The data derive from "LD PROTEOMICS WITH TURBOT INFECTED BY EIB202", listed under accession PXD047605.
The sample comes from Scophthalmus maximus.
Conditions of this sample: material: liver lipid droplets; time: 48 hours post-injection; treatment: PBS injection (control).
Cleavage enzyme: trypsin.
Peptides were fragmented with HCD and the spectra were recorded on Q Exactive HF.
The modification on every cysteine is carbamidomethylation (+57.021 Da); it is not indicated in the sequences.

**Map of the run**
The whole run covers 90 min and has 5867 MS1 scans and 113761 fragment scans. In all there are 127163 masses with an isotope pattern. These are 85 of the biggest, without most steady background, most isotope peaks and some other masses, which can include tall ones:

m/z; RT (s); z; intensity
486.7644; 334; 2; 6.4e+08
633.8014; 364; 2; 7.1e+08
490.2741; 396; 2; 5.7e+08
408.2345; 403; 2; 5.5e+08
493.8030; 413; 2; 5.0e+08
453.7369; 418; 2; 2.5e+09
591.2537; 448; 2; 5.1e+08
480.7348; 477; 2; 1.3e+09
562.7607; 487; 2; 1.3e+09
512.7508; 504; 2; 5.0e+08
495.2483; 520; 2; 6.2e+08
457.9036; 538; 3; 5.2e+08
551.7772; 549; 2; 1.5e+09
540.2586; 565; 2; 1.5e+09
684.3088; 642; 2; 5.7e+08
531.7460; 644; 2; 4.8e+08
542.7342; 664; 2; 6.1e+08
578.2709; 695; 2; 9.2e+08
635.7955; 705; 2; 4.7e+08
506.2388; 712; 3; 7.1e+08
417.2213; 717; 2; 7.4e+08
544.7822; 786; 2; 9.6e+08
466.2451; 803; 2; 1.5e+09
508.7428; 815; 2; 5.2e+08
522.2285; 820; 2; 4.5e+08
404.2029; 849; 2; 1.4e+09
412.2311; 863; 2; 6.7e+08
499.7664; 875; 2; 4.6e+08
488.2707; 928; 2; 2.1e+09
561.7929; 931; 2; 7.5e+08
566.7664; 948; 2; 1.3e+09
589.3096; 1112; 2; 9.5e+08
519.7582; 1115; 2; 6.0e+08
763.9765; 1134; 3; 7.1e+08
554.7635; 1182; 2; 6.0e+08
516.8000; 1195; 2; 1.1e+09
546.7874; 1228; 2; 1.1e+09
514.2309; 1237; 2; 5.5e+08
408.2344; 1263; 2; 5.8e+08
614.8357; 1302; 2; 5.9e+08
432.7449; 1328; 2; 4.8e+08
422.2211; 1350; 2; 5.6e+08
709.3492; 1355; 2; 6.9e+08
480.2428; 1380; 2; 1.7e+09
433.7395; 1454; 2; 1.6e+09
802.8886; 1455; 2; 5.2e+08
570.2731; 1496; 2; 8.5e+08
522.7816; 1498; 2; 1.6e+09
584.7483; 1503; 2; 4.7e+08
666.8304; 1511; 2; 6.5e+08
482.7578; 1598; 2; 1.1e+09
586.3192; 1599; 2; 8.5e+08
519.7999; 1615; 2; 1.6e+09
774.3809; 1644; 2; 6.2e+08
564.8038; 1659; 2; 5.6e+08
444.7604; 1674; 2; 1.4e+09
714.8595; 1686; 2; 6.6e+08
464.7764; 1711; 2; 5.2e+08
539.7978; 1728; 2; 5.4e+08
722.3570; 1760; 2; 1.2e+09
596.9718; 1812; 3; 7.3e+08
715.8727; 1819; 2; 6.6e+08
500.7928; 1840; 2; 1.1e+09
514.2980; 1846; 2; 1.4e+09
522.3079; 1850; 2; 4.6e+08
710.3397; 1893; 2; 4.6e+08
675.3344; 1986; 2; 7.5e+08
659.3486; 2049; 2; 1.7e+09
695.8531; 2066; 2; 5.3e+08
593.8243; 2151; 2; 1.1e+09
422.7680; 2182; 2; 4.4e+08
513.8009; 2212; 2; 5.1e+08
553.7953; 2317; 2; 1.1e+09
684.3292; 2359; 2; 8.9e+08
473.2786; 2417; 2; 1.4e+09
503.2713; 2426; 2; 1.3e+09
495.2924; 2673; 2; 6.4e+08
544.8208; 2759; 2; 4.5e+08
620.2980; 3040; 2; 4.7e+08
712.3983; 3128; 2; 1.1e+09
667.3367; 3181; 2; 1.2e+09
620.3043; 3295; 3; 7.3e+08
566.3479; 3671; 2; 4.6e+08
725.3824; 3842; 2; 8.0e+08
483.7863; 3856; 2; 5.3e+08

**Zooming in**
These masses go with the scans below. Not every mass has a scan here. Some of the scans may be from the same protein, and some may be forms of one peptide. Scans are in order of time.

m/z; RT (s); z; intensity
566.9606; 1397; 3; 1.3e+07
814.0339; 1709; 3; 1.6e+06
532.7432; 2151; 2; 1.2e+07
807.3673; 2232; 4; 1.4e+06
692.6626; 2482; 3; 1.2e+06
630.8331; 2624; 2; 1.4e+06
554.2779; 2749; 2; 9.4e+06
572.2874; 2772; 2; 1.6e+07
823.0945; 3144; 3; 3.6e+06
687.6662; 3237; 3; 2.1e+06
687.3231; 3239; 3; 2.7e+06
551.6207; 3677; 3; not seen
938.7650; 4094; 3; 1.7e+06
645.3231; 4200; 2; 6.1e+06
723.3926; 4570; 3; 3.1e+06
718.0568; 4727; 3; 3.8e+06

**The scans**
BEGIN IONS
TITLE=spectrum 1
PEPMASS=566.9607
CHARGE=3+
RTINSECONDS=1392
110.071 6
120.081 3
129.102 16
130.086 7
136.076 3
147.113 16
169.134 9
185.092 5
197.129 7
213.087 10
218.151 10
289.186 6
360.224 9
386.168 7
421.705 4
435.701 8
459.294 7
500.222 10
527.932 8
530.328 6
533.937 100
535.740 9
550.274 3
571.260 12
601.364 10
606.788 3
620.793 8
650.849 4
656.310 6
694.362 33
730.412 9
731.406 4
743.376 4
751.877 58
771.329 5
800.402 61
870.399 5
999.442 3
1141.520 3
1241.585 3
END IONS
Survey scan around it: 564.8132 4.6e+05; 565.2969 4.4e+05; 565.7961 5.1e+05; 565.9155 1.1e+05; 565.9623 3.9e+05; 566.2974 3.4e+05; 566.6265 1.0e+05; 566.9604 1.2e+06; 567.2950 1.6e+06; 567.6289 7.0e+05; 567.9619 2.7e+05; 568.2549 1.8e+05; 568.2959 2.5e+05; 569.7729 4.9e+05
What it could be:
1. VPDSGREEVEAAVAAAK | confident, 99%
From: 2-aminomuconic semialdehyde dehydrogenase (ALDH8A1, A0A2U9CVL4)
Fragment assignments: y16³⁺ at 533.937 | y16²⁺ at 800.402 | y15²⁺ at 751.877 | y14²⁺ at 694.362 | y1-H2O at 129.102 | y1 at 147.113 | internal PD at 213.087 | y2 at 218.151 | y7 at 601.364 | a2 at 169.134 | y4 at 360.224 | y8 at 730.412 | b12²⁺ at 620.793 | b8²⁺ at 435.701 | y1-NH3 at 130.086 | b2 at 197.129 | y5 at 459.294 | y6 at 530.328 | y3 at 289.186 | internal PD-CO at 185.092 | b8 at 870.399 | y13²⁺ at 650.849

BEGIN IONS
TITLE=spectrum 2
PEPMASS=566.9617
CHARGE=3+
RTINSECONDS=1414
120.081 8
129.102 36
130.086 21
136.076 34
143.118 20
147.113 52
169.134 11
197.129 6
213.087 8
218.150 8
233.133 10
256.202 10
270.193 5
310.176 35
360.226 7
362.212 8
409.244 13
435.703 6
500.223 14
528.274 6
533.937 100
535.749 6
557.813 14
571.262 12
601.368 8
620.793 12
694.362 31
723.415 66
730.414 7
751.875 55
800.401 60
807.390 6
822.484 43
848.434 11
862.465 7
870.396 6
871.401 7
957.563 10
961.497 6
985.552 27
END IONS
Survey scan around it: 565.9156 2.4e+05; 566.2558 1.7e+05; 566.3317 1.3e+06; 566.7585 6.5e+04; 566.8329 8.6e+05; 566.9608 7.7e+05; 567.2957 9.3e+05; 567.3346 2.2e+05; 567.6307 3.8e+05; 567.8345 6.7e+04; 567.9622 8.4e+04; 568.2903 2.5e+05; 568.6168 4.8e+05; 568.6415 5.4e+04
The same precursor as scan 1 and at about the same time. The peaks in common include that scan's y2, y4, y7, y8, y14²⁺, y15²⁺, y16²⁺ and y16³⁺.
What it could be:
1. VPDSGREEVEAAVAAAK | confident, 99%
From: 2-aminomuconic semialdehyde dehydrogenase (ALDH8A1, A0A2U9CVL4)
Fragment assignments: y16³⁺ at 533.937 | y16²⁺ at 800.401 | y15²⁺ at 751.875 | y1 at 147.113 | y1-H2O at 129.102 | y14²⁺ at 694.362 | y1-NH3 at 130.086 | b12²⁺ at 620.793 | a2 at 169.134 | y7 at 601.368 | y2 at 218.150 | y4 at 360.226 | y8 at 730.414 | b8²⁺ at 435.703 | b8 at 870.396 | b2 at 197.129

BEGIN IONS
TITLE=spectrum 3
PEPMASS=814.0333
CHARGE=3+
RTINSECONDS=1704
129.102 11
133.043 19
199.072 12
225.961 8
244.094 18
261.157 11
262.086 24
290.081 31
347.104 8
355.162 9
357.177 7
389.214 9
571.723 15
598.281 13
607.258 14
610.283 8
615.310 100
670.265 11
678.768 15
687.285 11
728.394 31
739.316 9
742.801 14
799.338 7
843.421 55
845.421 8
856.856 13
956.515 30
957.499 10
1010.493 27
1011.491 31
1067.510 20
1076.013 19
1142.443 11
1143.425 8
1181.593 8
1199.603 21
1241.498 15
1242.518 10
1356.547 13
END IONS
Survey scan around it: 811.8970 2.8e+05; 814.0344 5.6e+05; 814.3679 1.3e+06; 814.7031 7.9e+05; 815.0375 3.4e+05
What it could be:
1. CEGGVVHCGEGVDQLDLPEQNK | confident, 99%
From: 2-aminomuconic semialdehyde dehydrogenase (ALDH8A1, A0A2U9CVL4)
Fragment assignments: y5 at 615.310 | y7 at 843.421 | y6 at 728.394 | b2 at 290.081 | y8 at 956.515 | y18-NH3²⁺ at 1010.493 | a2 at 262.086 | y10 at 1199.603 | y20-NH3²⁺ at 1067.510 | a1 at 133.043 | y20²⁺ at 1076.013 | internal DQ at 244.094 | b11²⁺ at 571.723 | b12 at 1241.498 | b13²⁺ at 678.768 | b14²⁺ at 742.801 | b16²⁺ at 856.856 | b13 at 1356.547 | y5-NH3 at 598.281 | y1-H2O at 129.102 | b11 at 1142.443 | y2 at 261.157 | b7 at 739.316 | internal PEQ at 355.162 | y3 at 389.214 | b3 at 347.104 | y10-H2O at 1181.593 | b15²⁺ at 799.338 | internal DQL at 357.177

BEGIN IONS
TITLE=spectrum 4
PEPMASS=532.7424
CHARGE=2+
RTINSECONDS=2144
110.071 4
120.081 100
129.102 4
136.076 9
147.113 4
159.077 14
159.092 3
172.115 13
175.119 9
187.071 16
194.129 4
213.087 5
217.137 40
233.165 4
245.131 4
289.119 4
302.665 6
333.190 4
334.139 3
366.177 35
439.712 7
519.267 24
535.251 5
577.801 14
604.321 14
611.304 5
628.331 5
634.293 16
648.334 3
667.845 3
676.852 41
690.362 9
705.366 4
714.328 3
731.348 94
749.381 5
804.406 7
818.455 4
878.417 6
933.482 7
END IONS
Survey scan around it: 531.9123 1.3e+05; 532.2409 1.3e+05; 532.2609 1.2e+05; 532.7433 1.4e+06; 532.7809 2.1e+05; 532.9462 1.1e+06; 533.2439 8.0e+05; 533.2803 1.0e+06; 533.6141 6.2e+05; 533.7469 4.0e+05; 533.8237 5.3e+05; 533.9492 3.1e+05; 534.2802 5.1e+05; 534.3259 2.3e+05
What it could be:
1. DAFPDWSAR | confident, 99%
From: 2-aminomuconic semialdehyde dehydrogenase (ALDH8A1, A0A2U9CVL4)
Fragment assignments: immonium F at 120.081 | y6 at 731.348 | y6²⁺ at 366.177 | y4 at 519.267 | b2 at 187.071 | y5 at 634.293 | a2 at 159.077 | y1 at 175.119 | y7²⁺ at 439.712 | y7 at 878.417 | internal PD at 213.087 | y3 at 333.190 | y6-NH3 at 714.328 | b3 at 334.139 | immonium W at 159.092

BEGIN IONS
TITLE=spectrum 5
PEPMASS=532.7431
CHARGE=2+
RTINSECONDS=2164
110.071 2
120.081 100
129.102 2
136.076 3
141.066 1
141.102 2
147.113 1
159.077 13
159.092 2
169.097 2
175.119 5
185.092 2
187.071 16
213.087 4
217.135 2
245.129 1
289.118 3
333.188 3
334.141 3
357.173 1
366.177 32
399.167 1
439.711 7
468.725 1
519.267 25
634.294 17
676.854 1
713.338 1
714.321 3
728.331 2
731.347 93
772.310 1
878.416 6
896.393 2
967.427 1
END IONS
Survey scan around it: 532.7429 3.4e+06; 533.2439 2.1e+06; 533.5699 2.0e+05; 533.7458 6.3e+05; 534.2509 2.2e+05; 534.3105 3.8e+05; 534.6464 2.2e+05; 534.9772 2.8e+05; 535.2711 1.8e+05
The same precursor as scan 4 and at about the same time. Shared peaks include scan 4's y1, y3, y4, y5, y6, y6²⁺, y7 and y7²⁺.
What it could be:
1. DAFPDWSAR | confident, 99%
From: 2-aminomuconic semialdehyde dehydrogenase (ALDH8A1, A0A2U9CVL4)
Fragment assignments: immonium F at 120.081 | y6 at 731.347 | y6²⁺ at 366.177 | y4 at 519.267 | y5 at 634.294 | b2 at 187.071 | a2 at 159.077 | y7²⁺ at 439.711 | y7 at 878.416 | y1 at 175.119 | internal PD at 213.087 | y3 at 333.188 | b3 at 334.141 | y6-NH3 at 714.321 | internal FP-CO at 217.135 | internal PD-CO at 185.092 | immonium W at 159.092 | internal PDW at 399.167 | y6-H2O²⁺ at 357.173 | y6-H2O at 713.338 | internal FP at 245.129

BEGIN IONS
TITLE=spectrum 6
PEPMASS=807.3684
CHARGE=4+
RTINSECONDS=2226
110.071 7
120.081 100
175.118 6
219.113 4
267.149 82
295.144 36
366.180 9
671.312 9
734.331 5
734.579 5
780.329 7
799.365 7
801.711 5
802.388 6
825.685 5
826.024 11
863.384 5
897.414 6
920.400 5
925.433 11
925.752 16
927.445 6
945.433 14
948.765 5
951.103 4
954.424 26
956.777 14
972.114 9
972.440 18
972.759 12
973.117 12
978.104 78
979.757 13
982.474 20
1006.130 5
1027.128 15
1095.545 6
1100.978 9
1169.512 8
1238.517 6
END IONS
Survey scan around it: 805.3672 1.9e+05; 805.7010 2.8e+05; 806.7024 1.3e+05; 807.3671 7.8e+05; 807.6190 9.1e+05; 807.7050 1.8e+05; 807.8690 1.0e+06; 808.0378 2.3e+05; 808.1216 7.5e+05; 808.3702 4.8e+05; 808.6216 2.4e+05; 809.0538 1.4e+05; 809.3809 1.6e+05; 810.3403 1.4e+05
What it could be:
1. FFASSVLHHTTECSQM[Oxidation]DHIGCLNYTVR | probable, 90%
From: 2-aminomuconic semialdehyde dehydrogenase (ALDH8A1, A0A2U9CVL4)
Fragment assignments: immonium F at 120.081 | a2 at 267.149 | y25³⁺ at 978.104 | b2 at 295.144 | y24³⁺ at 954.424 | y8 at 982.474 | y26³⁺ at 1027.128 | y23³⁺ at 925.433 | y20³⁺ M+1 at 826.024 | b3 at 366.180 | y18²⁺ at 1100.978 | y19²⁺ at 1169.512 | immonium H at 110.071 | y9 at 1095.545 | y1 at 175.118 | y21³⁺ at 863.384 | y20³⁺ at 825.685 | internal FA at 219.113

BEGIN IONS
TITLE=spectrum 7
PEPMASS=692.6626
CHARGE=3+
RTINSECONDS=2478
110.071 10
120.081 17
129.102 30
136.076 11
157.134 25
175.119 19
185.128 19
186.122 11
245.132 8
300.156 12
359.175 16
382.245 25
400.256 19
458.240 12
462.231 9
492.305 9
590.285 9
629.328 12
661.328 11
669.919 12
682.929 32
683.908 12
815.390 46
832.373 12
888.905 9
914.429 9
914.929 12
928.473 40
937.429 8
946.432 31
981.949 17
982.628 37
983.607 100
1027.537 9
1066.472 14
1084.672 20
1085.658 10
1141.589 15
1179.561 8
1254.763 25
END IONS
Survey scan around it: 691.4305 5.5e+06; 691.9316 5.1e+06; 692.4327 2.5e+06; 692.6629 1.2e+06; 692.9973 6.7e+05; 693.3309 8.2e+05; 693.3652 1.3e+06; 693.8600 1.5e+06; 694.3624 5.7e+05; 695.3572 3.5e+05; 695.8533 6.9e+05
What it could be:
1. LADLM[Oxidation]EAHLEEFAQAESR | confident, 99%
From: 2-aminomuconic semialdehyde dehydrogenase (ALDH8A1, A0A2U9CVL4)
Fragment assignments: y16²⁺ at 946.432 | a2 at 157.134 | y1 at 175.119 | b2 at 185.128 | immonium F at 120.081 | y17²⁺ at 981.949 | y9 at 1066.472 | y16-CH4SO²⁺ M+1 at 914.929 | y14²⁺ at 832.373 | b3 at 300.156 | y6 at 661.328 | immonium H at 110.071 | y15²⁺ at 888.905 | y4 at 462.231 | y16-CH4SO²⁺ at 914.429 | y5 at 590.285 | y10 at 1179.561 | y8 at 937.429
Another precursor seems to contribute: IMNVIGEPIDER (2+, m/z 693.36): b2 at 245.132 | b3 at 359.175 | b4 at 458.240 | y5 at 629.328 | y7 at 815.390 | y8 at 928.473 | y9 at 1027.537 | y10 at 1141.589

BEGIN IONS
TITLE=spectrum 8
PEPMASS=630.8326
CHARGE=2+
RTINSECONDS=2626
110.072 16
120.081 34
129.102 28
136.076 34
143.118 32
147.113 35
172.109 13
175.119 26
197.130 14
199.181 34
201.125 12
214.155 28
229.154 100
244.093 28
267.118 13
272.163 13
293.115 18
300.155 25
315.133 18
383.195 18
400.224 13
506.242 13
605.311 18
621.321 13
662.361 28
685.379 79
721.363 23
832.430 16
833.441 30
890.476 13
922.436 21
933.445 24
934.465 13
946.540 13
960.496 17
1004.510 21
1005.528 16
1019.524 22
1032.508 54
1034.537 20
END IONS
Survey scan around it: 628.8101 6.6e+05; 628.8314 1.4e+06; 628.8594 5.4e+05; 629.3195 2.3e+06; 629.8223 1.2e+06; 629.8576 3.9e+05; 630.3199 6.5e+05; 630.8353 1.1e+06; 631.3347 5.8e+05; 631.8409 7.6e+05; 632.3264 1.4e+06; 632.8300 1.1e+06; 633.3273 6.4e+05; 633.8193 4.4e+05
What it could be:
1. AGDALVGHPDVPL | confident, 99%
From: 2-aminomuconic semialdehyde dehydrogenase (ALDH8A1, A0A2U9CVL4)
Fragment assignments: y2 at 229.154 | b11 at 1032.508 | y8 at 833.441 | b3 at 244.093 | internal DAL at 300.155 | b10 at 933.445 | b8 at 721.363 | a11 at 1004.510 | b4 at 315.133 | immonium H at 110.072 | y9 at 946.540

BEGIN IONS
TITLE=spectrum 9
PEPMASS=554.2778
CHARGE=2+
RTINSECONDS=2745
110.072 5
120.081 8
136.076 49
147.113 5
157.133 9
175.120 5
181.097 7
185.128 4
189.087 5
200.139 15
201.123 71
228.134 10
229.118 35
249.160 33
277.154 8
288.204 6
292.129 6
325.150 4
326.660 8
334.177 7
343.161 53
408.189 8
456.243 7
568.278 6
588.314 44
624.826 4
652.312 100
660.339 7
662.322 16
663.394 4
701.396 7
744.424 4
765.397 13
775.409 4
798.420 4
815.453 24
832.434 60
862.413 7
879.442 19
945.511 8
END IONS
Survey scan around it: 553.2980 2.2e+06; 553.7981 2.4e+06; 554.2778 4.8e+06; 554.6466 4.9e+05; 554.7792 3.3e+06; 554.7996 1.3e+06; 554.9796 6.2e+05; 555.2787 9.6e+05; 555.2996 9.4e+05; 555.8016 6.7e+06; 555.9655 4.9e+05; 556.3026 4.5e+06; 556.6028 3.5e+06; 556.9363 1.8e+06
What it could be:
1. DLNLPFGGM[Oxidation]K | confident, 99%
From: 2-aminomuconic semialdehyde dehydrogenase (ALDH8A1, A0A2U9CVL4)
Fragment assignments: y6 at 652.312 | a2 at 201.123 | b3 at 343.161 | y6-CH4SO at 588.314 | b2 at 229.118 | y8 at 879.442 | internal LN-CO at 200.139 | y7 at 765.397 | internal LN at 228.134 | immonium F at 120.081 | y6²⁺ at 326.660 | y4 at 408.189 | y7-CH4SO at 701.396 | b4 at 456.243 | y8-NH3 at 862.413 | y1 at 147.113 | b3-H2O at 325.150

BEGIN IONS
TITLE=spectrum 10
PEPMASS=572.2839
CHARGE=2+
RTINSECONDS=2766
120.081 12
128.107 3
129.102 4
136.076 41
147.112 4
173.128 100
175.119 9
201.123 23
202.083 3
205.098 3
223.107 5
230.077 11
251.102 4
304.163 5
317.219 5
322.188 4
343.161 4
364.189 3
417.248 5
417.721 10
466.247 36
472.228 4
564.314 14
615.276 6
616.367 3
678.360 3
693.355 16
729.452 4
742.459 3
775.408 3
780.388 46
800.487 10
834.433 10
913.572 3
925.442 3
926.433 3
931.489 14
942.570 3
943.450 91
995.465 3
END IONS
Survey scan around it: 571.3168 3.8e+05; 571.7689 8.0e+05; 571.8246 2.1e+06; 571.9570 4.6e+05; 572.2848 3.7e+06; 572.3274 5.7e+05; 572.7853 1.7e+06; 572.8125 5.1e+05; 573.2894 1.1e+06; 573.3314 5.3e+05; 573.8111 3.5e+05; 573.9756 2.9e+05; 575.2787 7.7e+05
What it could be:
1. SIYSEFLER | probable, 90%
From: 2-aminomuconic semialdehyde dehydrogenase (ALDH8A1, A0A2U9CVL4)
Fragment assignments: a2 at 173.128 | y7 at 943.450 | y6 at 780.388 | immonium Y at 136.076 | b2 at 201.123 | y5 at 693.355 | y4 at 564.314 | immonium F at 120.081 | y1 at 175.119 | internal YS-CO at 223.107 | y3 at 417.248 | y2 at 304.163 | internal YS at 251.102 | y7²⁺ at 472.228 | y7-H2O at 925.442 | y7-NH3 at 926.433 | b3 at 364.189
Another precursor seems to contribute: NDIAINELIK (2+, m/z 571.83): y1 at 147.112 | b2 at 230.077 | b3 at 343.161 | y5 at 616.367 | y6 at 729.452 | y7 at 800.487 | y8 at 913.572

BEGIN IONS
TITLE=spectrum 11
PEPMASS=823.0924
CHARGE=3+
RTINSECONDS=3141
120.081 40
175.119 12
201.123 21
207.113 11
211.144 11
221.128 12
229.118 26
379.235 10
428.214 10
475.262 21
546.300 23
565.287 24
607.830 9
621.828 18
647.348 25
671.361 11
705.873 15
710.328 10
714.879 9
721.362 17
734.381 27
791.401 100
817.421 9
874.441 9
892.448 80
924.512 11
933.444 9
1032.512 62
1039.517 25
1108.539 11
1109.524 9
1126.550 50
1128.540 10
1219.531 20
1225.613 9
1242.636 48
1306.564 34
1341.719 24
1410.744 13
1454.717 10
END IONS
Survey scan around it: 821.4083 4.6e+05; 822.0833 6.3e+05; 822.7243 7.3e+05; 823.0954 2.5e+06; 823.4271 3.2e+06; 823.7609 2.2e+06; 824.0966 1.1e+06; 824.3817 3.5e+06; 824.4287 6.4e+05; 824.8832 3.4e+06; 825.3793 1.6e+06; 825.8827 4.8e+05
Compared with scan 8, this peptide measures about 1206.60 Da heavier. The peaks in common include that scan's b8, b10 and b11.
What it could be:
1. AGDALVGHPDVPLVSFTGSTATAQR | confident, 99%
From: 2-aminomuconic semialdehyde dehydrogenase (ALDH8A1, A0A2U9CVL4)
Fragment assignments: y8 at 791.401 | y9 at 892.448 | b11 at 1032.512 | y11 at 1126.550 | immonium F at 120.081 | y7 at 734.381 | y6 at 647.348 | y10 at 1039.517 | b14 at 1341.719 | b12²⁺ at 565.287 | y5 at 546.300 | y4 at 475.262 | b13²⁺ at 621.828 | b8 at 721.362 | b15-H2O²⁺ at 705.873 | b15-H2O at 1410.744 | y1 at 175.119 | b14²⁺ at 671.361 | internal PL at 211.144 | y11-H2O at 1108.539 | b5 at 428.214 | y11-NH3 at 1109.524 | b10 at 933.444 | b15²⁺ at 714.879 | y12 at 1225.613 | p-NH3³⁺ at 817.421 | y9-H2O at 874.441

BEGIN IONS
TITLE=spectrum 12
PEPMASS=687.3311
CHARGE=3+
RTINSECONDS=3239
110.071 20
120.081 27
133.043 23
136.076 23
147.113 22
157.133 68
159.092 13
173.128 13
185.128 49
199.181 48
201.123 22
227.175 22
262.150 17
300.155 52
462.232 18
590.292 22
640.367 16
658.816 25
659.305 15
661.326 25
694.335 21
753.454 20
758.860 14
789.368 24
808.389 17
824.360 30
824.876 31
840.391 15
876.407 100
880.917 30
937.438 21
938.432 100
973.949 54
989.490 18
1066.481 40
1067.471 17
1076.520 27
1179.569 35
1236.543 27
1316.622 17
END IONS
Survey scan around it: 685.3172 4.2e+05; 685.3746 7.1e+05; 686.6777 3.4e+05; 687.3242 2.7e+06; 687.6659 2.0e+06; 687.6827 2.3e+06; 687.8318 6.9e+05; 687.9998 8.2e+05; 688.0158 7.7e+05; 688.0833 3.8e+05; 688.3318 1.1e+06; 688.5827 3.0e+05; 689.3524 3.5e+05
Against scan 7, this peptide measures about 15.99 Da lighter. Recurring here: scan 7's b2, b3, y4, y5, y6, y8, y9 and y10. Shifted by that mass, divided by the ion's charge: scan 7's y15²⁺ to 880.917, y16²⁺ to 938.432, y17²⁺ to 973.949.
What it could be:
1. LADLMEAHLEEFAQAESR | confident, 99%
From: 2-aminomuconic semialdehyde dehydrogenase (ALDH8A1, A0A2U9CVL4)
Fragment assignments: y16²⁺ at 938.432 | a2 at 157.133 | y17²⁺ at 973.949 | b3 at 300.155 | b2 at 185.128 | y9 at 1066.481 | y10 at 1179.569 | y15²⁺ at 880.917 | immonium F at 120.081 | y11²⁺ at 658.816 | y6 at 661.326 | y5 at 590.292 | y12²⁺ at 694.335 | y8 at 937.438 | immonium H at 110.071 | y4 at 462.232 | y11 at 1316.622 | y2 at 262.150 | y7 at 808.389 | y13²⁺ at 758.860

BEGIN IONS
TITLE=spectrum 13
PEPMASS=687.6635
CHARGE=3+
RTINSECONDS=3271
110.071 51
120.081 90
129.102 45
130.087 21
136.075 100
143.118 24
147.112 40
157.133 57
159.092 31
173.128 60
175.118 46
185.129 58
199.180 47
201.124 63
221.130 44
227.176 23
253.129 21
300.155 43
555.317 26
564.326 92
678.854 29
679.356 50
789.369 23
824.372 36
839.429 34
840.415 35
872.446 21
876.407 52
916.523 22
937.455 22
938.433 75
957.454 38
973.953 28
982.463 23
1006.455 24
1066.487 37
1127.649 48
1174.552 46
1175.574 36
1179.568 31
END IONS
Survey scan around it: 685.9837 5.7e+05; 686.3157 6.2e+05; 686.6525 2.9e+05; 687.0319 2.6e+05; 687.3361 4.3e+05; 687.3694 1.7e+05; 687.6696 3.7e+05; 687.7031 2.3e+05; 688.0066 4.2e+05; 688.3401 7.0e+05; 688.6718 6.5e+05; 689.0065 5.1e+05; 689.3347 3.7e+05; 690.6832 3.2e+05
What it could be:
1. LADLMEAHLEEFAQAESR selected as M+1 | probable, 90%
From: 2-aminomuconic semialdehyde dehydrogenase (ALDH8A1, A0A2U9CVL4)
Fragment assignments: immonium F at 120.081 | y16²⁺ at 938.433 | b2 at 185.129 | a2 at 157.133 | immonium H at 110.071 | y1 at 175.118 | b3 at 300.155 | y9 at 1066.487 | y14²⁺ at 824.372 | y10 at 1179.568 | y17²⁺ at 973.953 | y8 at 937.455

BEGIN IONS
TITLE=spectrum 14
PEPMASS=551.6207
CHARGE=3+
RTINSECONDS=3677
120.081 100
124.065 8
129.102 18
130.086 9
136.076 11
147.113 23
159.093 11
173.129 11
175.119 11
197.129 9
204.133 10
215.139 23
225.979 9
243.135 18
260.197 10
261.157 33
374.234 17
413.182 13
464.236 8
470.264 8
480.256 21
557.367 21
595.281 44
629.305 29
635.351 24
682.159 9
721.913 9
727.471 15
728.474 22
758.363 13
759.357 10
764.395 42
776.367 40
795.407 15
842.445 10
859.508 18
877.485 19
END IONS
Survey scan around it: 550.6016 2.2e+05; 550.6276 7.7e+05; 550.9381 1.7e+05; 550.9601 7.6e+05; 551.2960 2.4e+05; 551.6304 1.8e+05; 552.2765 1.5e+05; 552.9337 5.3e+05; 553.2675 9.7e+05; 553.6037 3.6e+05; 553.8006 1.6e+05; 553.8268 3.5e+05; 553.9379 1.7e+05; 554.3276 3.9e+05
What it could be:
1. QHSYLFLENFIGGK | confident, 99%
From: 2-aminomuconic semialdehyde dehydrogenase (ALDH8A1, A0A2U9CVL4)
Fragment assignments: immonium F at 120.081 | y7 at 764.395 | b6 at 776.367 | y3 at 261.157 | b5 at 629.305 | y6 at 635.351 | internal LE-CO at 215.139 | y1 at 147.113 | y8 at 877.485 | internal LE at 243.135 | y1-H2O at 129.102 | y4 at 374.234 | b6-H2O at 758.363 | immonium Y at 136.076 | b6-NH3 at 759.357 | y2 at 204.133 | y1-NH3 at 130.086

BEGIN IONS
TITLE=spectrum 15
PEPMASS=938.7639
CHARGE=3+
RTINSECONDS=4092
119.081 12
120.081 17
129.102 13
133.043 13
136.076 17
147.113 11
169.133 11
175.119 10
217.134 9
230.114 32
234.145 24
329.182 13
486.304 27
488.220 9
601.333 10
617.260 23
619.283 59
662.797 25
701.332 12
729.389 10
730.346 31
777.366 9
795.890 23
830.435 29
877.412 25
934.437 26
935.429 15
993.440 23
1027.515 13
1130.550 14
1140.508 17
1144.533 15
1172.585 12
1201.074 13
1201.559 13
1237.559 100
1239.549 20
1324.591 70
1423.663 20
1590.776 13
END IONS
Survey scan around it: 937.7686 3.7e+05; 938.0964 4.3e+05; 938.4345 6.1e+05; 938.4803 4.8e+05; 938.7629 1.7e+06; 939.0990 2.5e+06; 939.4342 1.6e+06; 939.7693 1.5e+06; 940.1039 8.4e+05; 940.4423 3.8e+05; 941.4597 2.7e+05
What it could be:
1. VMQEEIFGPVTCVSPFDTEDEAVSK | confident, 99%
From: 2-aminomuconic semialdehyde dehydrogenase (ALDH8A1, A0A2U9CVL4)
Fragment assignments: y11 at 1237.559 | y12 at 1324.591 | y11²⁺ at 619.283 | b6 at 730.346 | b8 at 934.437 | b7 at 877.412 | y12²⁺ at 662.797 | y2 at 234.145 | y9 at 993.440 | b5 at 617.260 | y13 at 1423.663 | y10 at 1140.508 | immonium F at 120.081 | b10 at 1130.550 | y1-H2O at 129.102 | immonium C(cam) at 133.043 | y1 at 147.113 | b4 at 488.220 | y7 at 777.366

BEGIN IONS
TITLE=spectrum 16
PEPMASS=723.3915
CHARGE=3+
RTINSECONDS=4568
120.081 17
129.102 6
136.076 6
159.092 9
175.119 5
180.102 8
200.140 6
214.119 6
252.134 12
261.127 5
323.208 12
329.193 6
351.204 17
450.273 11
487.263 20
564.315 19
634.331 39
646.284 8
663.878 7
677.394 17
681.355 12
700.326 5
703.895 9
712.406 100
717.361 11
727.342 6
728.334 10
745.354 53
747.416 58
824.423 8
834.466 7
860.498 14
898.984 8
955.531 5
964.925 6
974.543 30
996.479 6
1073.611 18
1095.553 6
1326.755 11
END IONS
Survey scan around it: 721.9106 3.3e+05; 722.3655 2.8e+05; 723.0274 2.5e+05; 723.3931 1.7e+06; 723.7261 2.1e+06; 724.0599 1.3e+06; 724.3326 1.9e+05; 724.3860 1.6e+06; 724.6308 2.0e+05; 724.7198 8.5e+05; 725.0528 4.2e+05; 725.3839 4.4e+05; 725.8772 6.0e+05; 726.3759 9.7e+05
What it could be:
1. LM[Oxidation]QEAGVPPGVVNIIFGTGPR | confident, 99%
From: 2-aminomuconic semialdehyde dehydrogenase (ALDH8A1, A0A2U9CVL4)
Fragment assignments: y14²⁺ at 712.406 | y7 at 747.416 | b7 at 745.354 | y6 at 634.331 | y9 at 974.543 | y5 at 487.263 | internal PPGVVN at 564.315 | y10 at 1073.611 | internal GVPP at 351.204 | immonium F at 120.081 | y8 at 860.498 | internal PPG at 252.134 | b7-CH4SO at 681.355 | y13 at 1326.755 | a7 at 717.361 | internal PPGVV at 450.273 | b7-NH3 at 728.334 | y14-NH3²⁺ at 703.895 | b6 at 646.284 | y13²⁺ at 663.878 | internal VN at 214.119 | b7-H2O at 727.342 | y3 at 329.193 | b10 at 996.479 | b11 at 1095.553 | y1 at 175.119 | b2 at 261.127

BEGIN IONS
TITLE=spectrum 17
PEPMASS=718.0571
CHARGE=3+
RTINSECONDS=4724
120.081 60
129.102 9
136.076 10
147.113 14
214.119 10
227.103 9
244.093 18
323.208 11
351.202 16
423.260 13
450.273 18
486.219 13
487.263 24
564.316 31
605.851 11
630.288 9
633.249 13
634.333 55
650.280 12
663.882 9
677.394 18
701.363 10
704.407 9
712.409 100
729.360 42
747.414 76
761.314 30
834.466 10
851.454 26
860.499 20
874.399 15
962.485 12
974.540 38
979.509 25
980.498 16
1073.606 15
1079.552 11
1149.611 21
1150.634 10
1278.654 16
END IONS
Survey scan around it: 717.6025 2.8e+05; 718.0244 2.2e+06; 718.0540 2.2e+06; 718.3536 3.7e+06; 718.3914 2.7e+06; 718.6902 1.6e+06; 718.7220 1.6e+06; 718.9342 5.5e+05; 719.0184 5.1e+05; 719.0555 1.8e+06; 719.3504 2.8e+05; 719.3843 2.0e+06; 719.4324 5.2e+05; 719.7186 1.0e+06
Relative to scan 16, this peptide measures about 16.00 Da lighter. Shared peaks include that scan's y5, y6, y7, y8, y9, y10, y13²⁺ and y14²⁺. Moved by the same mass: scan 16's b6 to 630.288, b7 to 729.360, b10 to 980.498, b11 to 1079.552.
What it could be:
1. LMQEAGVPPGVVNIIFGTGPR | confident, 99%
From: 2-aminomuconic semialdehyde dehydrogenase (ALDH8A1, A0A2U9CVL4)
Fragment assignments: y14²⁺ at 712.409 | y7 at 747.414 | immonium F at 120.081 | y6 at 634.333 | b7 at 729.360 | y9 at 974.540 | internal PPGVVN at 564.316 | y5 at 487.263 | y8 at 860.499 | internal PPGVV at 450.273 | internal GVPP at 351.202 | b10 at 980.498 | y10 at 1073.606 | b10-H2O at 962.485 | b11 at 1079.552 | internal VN at 214.119 | a7 at 701.363 | b6 at 630.288 | y13²⁺ at 663.882

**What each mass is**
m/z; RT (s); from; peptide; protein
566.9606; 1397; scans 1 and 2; VPDSGREEVEAAVAAAK; ALDH8A1
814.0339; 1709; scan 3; CEGGVVHCGEGVDQLDLPEQNK; ALDH8A1
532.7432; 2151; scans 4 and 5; DAFPDWSAR; ALDH8A1
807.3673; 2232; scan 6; FFASSVLHHTTECSQM[Oxidation]DHIGCLNYTVR; ALDH8A1
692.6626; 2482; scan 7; LADLM[Oxidation]EAHLEEFAQAESR; ALDH8A1
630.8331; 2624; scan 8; AGDALVGHPDVPL; ALDH8A1
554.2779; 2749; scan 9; DLNLPFGGM[Oxidation]K; ALDH8A1
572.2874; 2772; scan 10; SIYSEFLER; ALDH8A1
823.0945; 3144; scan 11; AGDALVGHPDVPLVSFTGSTATAQR; ALDH8A1
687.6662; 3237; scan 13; LADLMEAHLEEFAQAESR selected as M+1; ALDH8A1
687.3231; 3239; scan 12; LADLMEAHLEEFAQAESR; ALDH8A1
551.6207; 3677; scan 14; QHSYLFLENFIGGK; ALDH8A1
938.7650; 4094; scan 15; VMQEEIFGPVTCVSPFDTEDEAVSK; ALDH8A1
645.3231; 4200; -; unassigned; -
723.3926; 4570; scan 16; LM[Oxidation]QEAGVPPGVVNIIFGTGPR; ALDH8A1
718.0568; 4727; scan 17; LMQEAGVPPGVVNIIFGTGPR; ALDH8A1

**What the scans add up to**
- Scans 1, 2, 3, 4, 5, 6, 7, 8, 9, 10, 11, 12, 13, 14, 15, 16 and 17: 12 peptides of 2-aminomuconic semialdehyde dehydrogenase (ALDH8A1, A0A2U9CVL4). These scans cover residues 7-20, 42-67, 79-96, 119-145, 196-241, 301-309, 350-371, 390-414 and 455-464 of its 490 residues.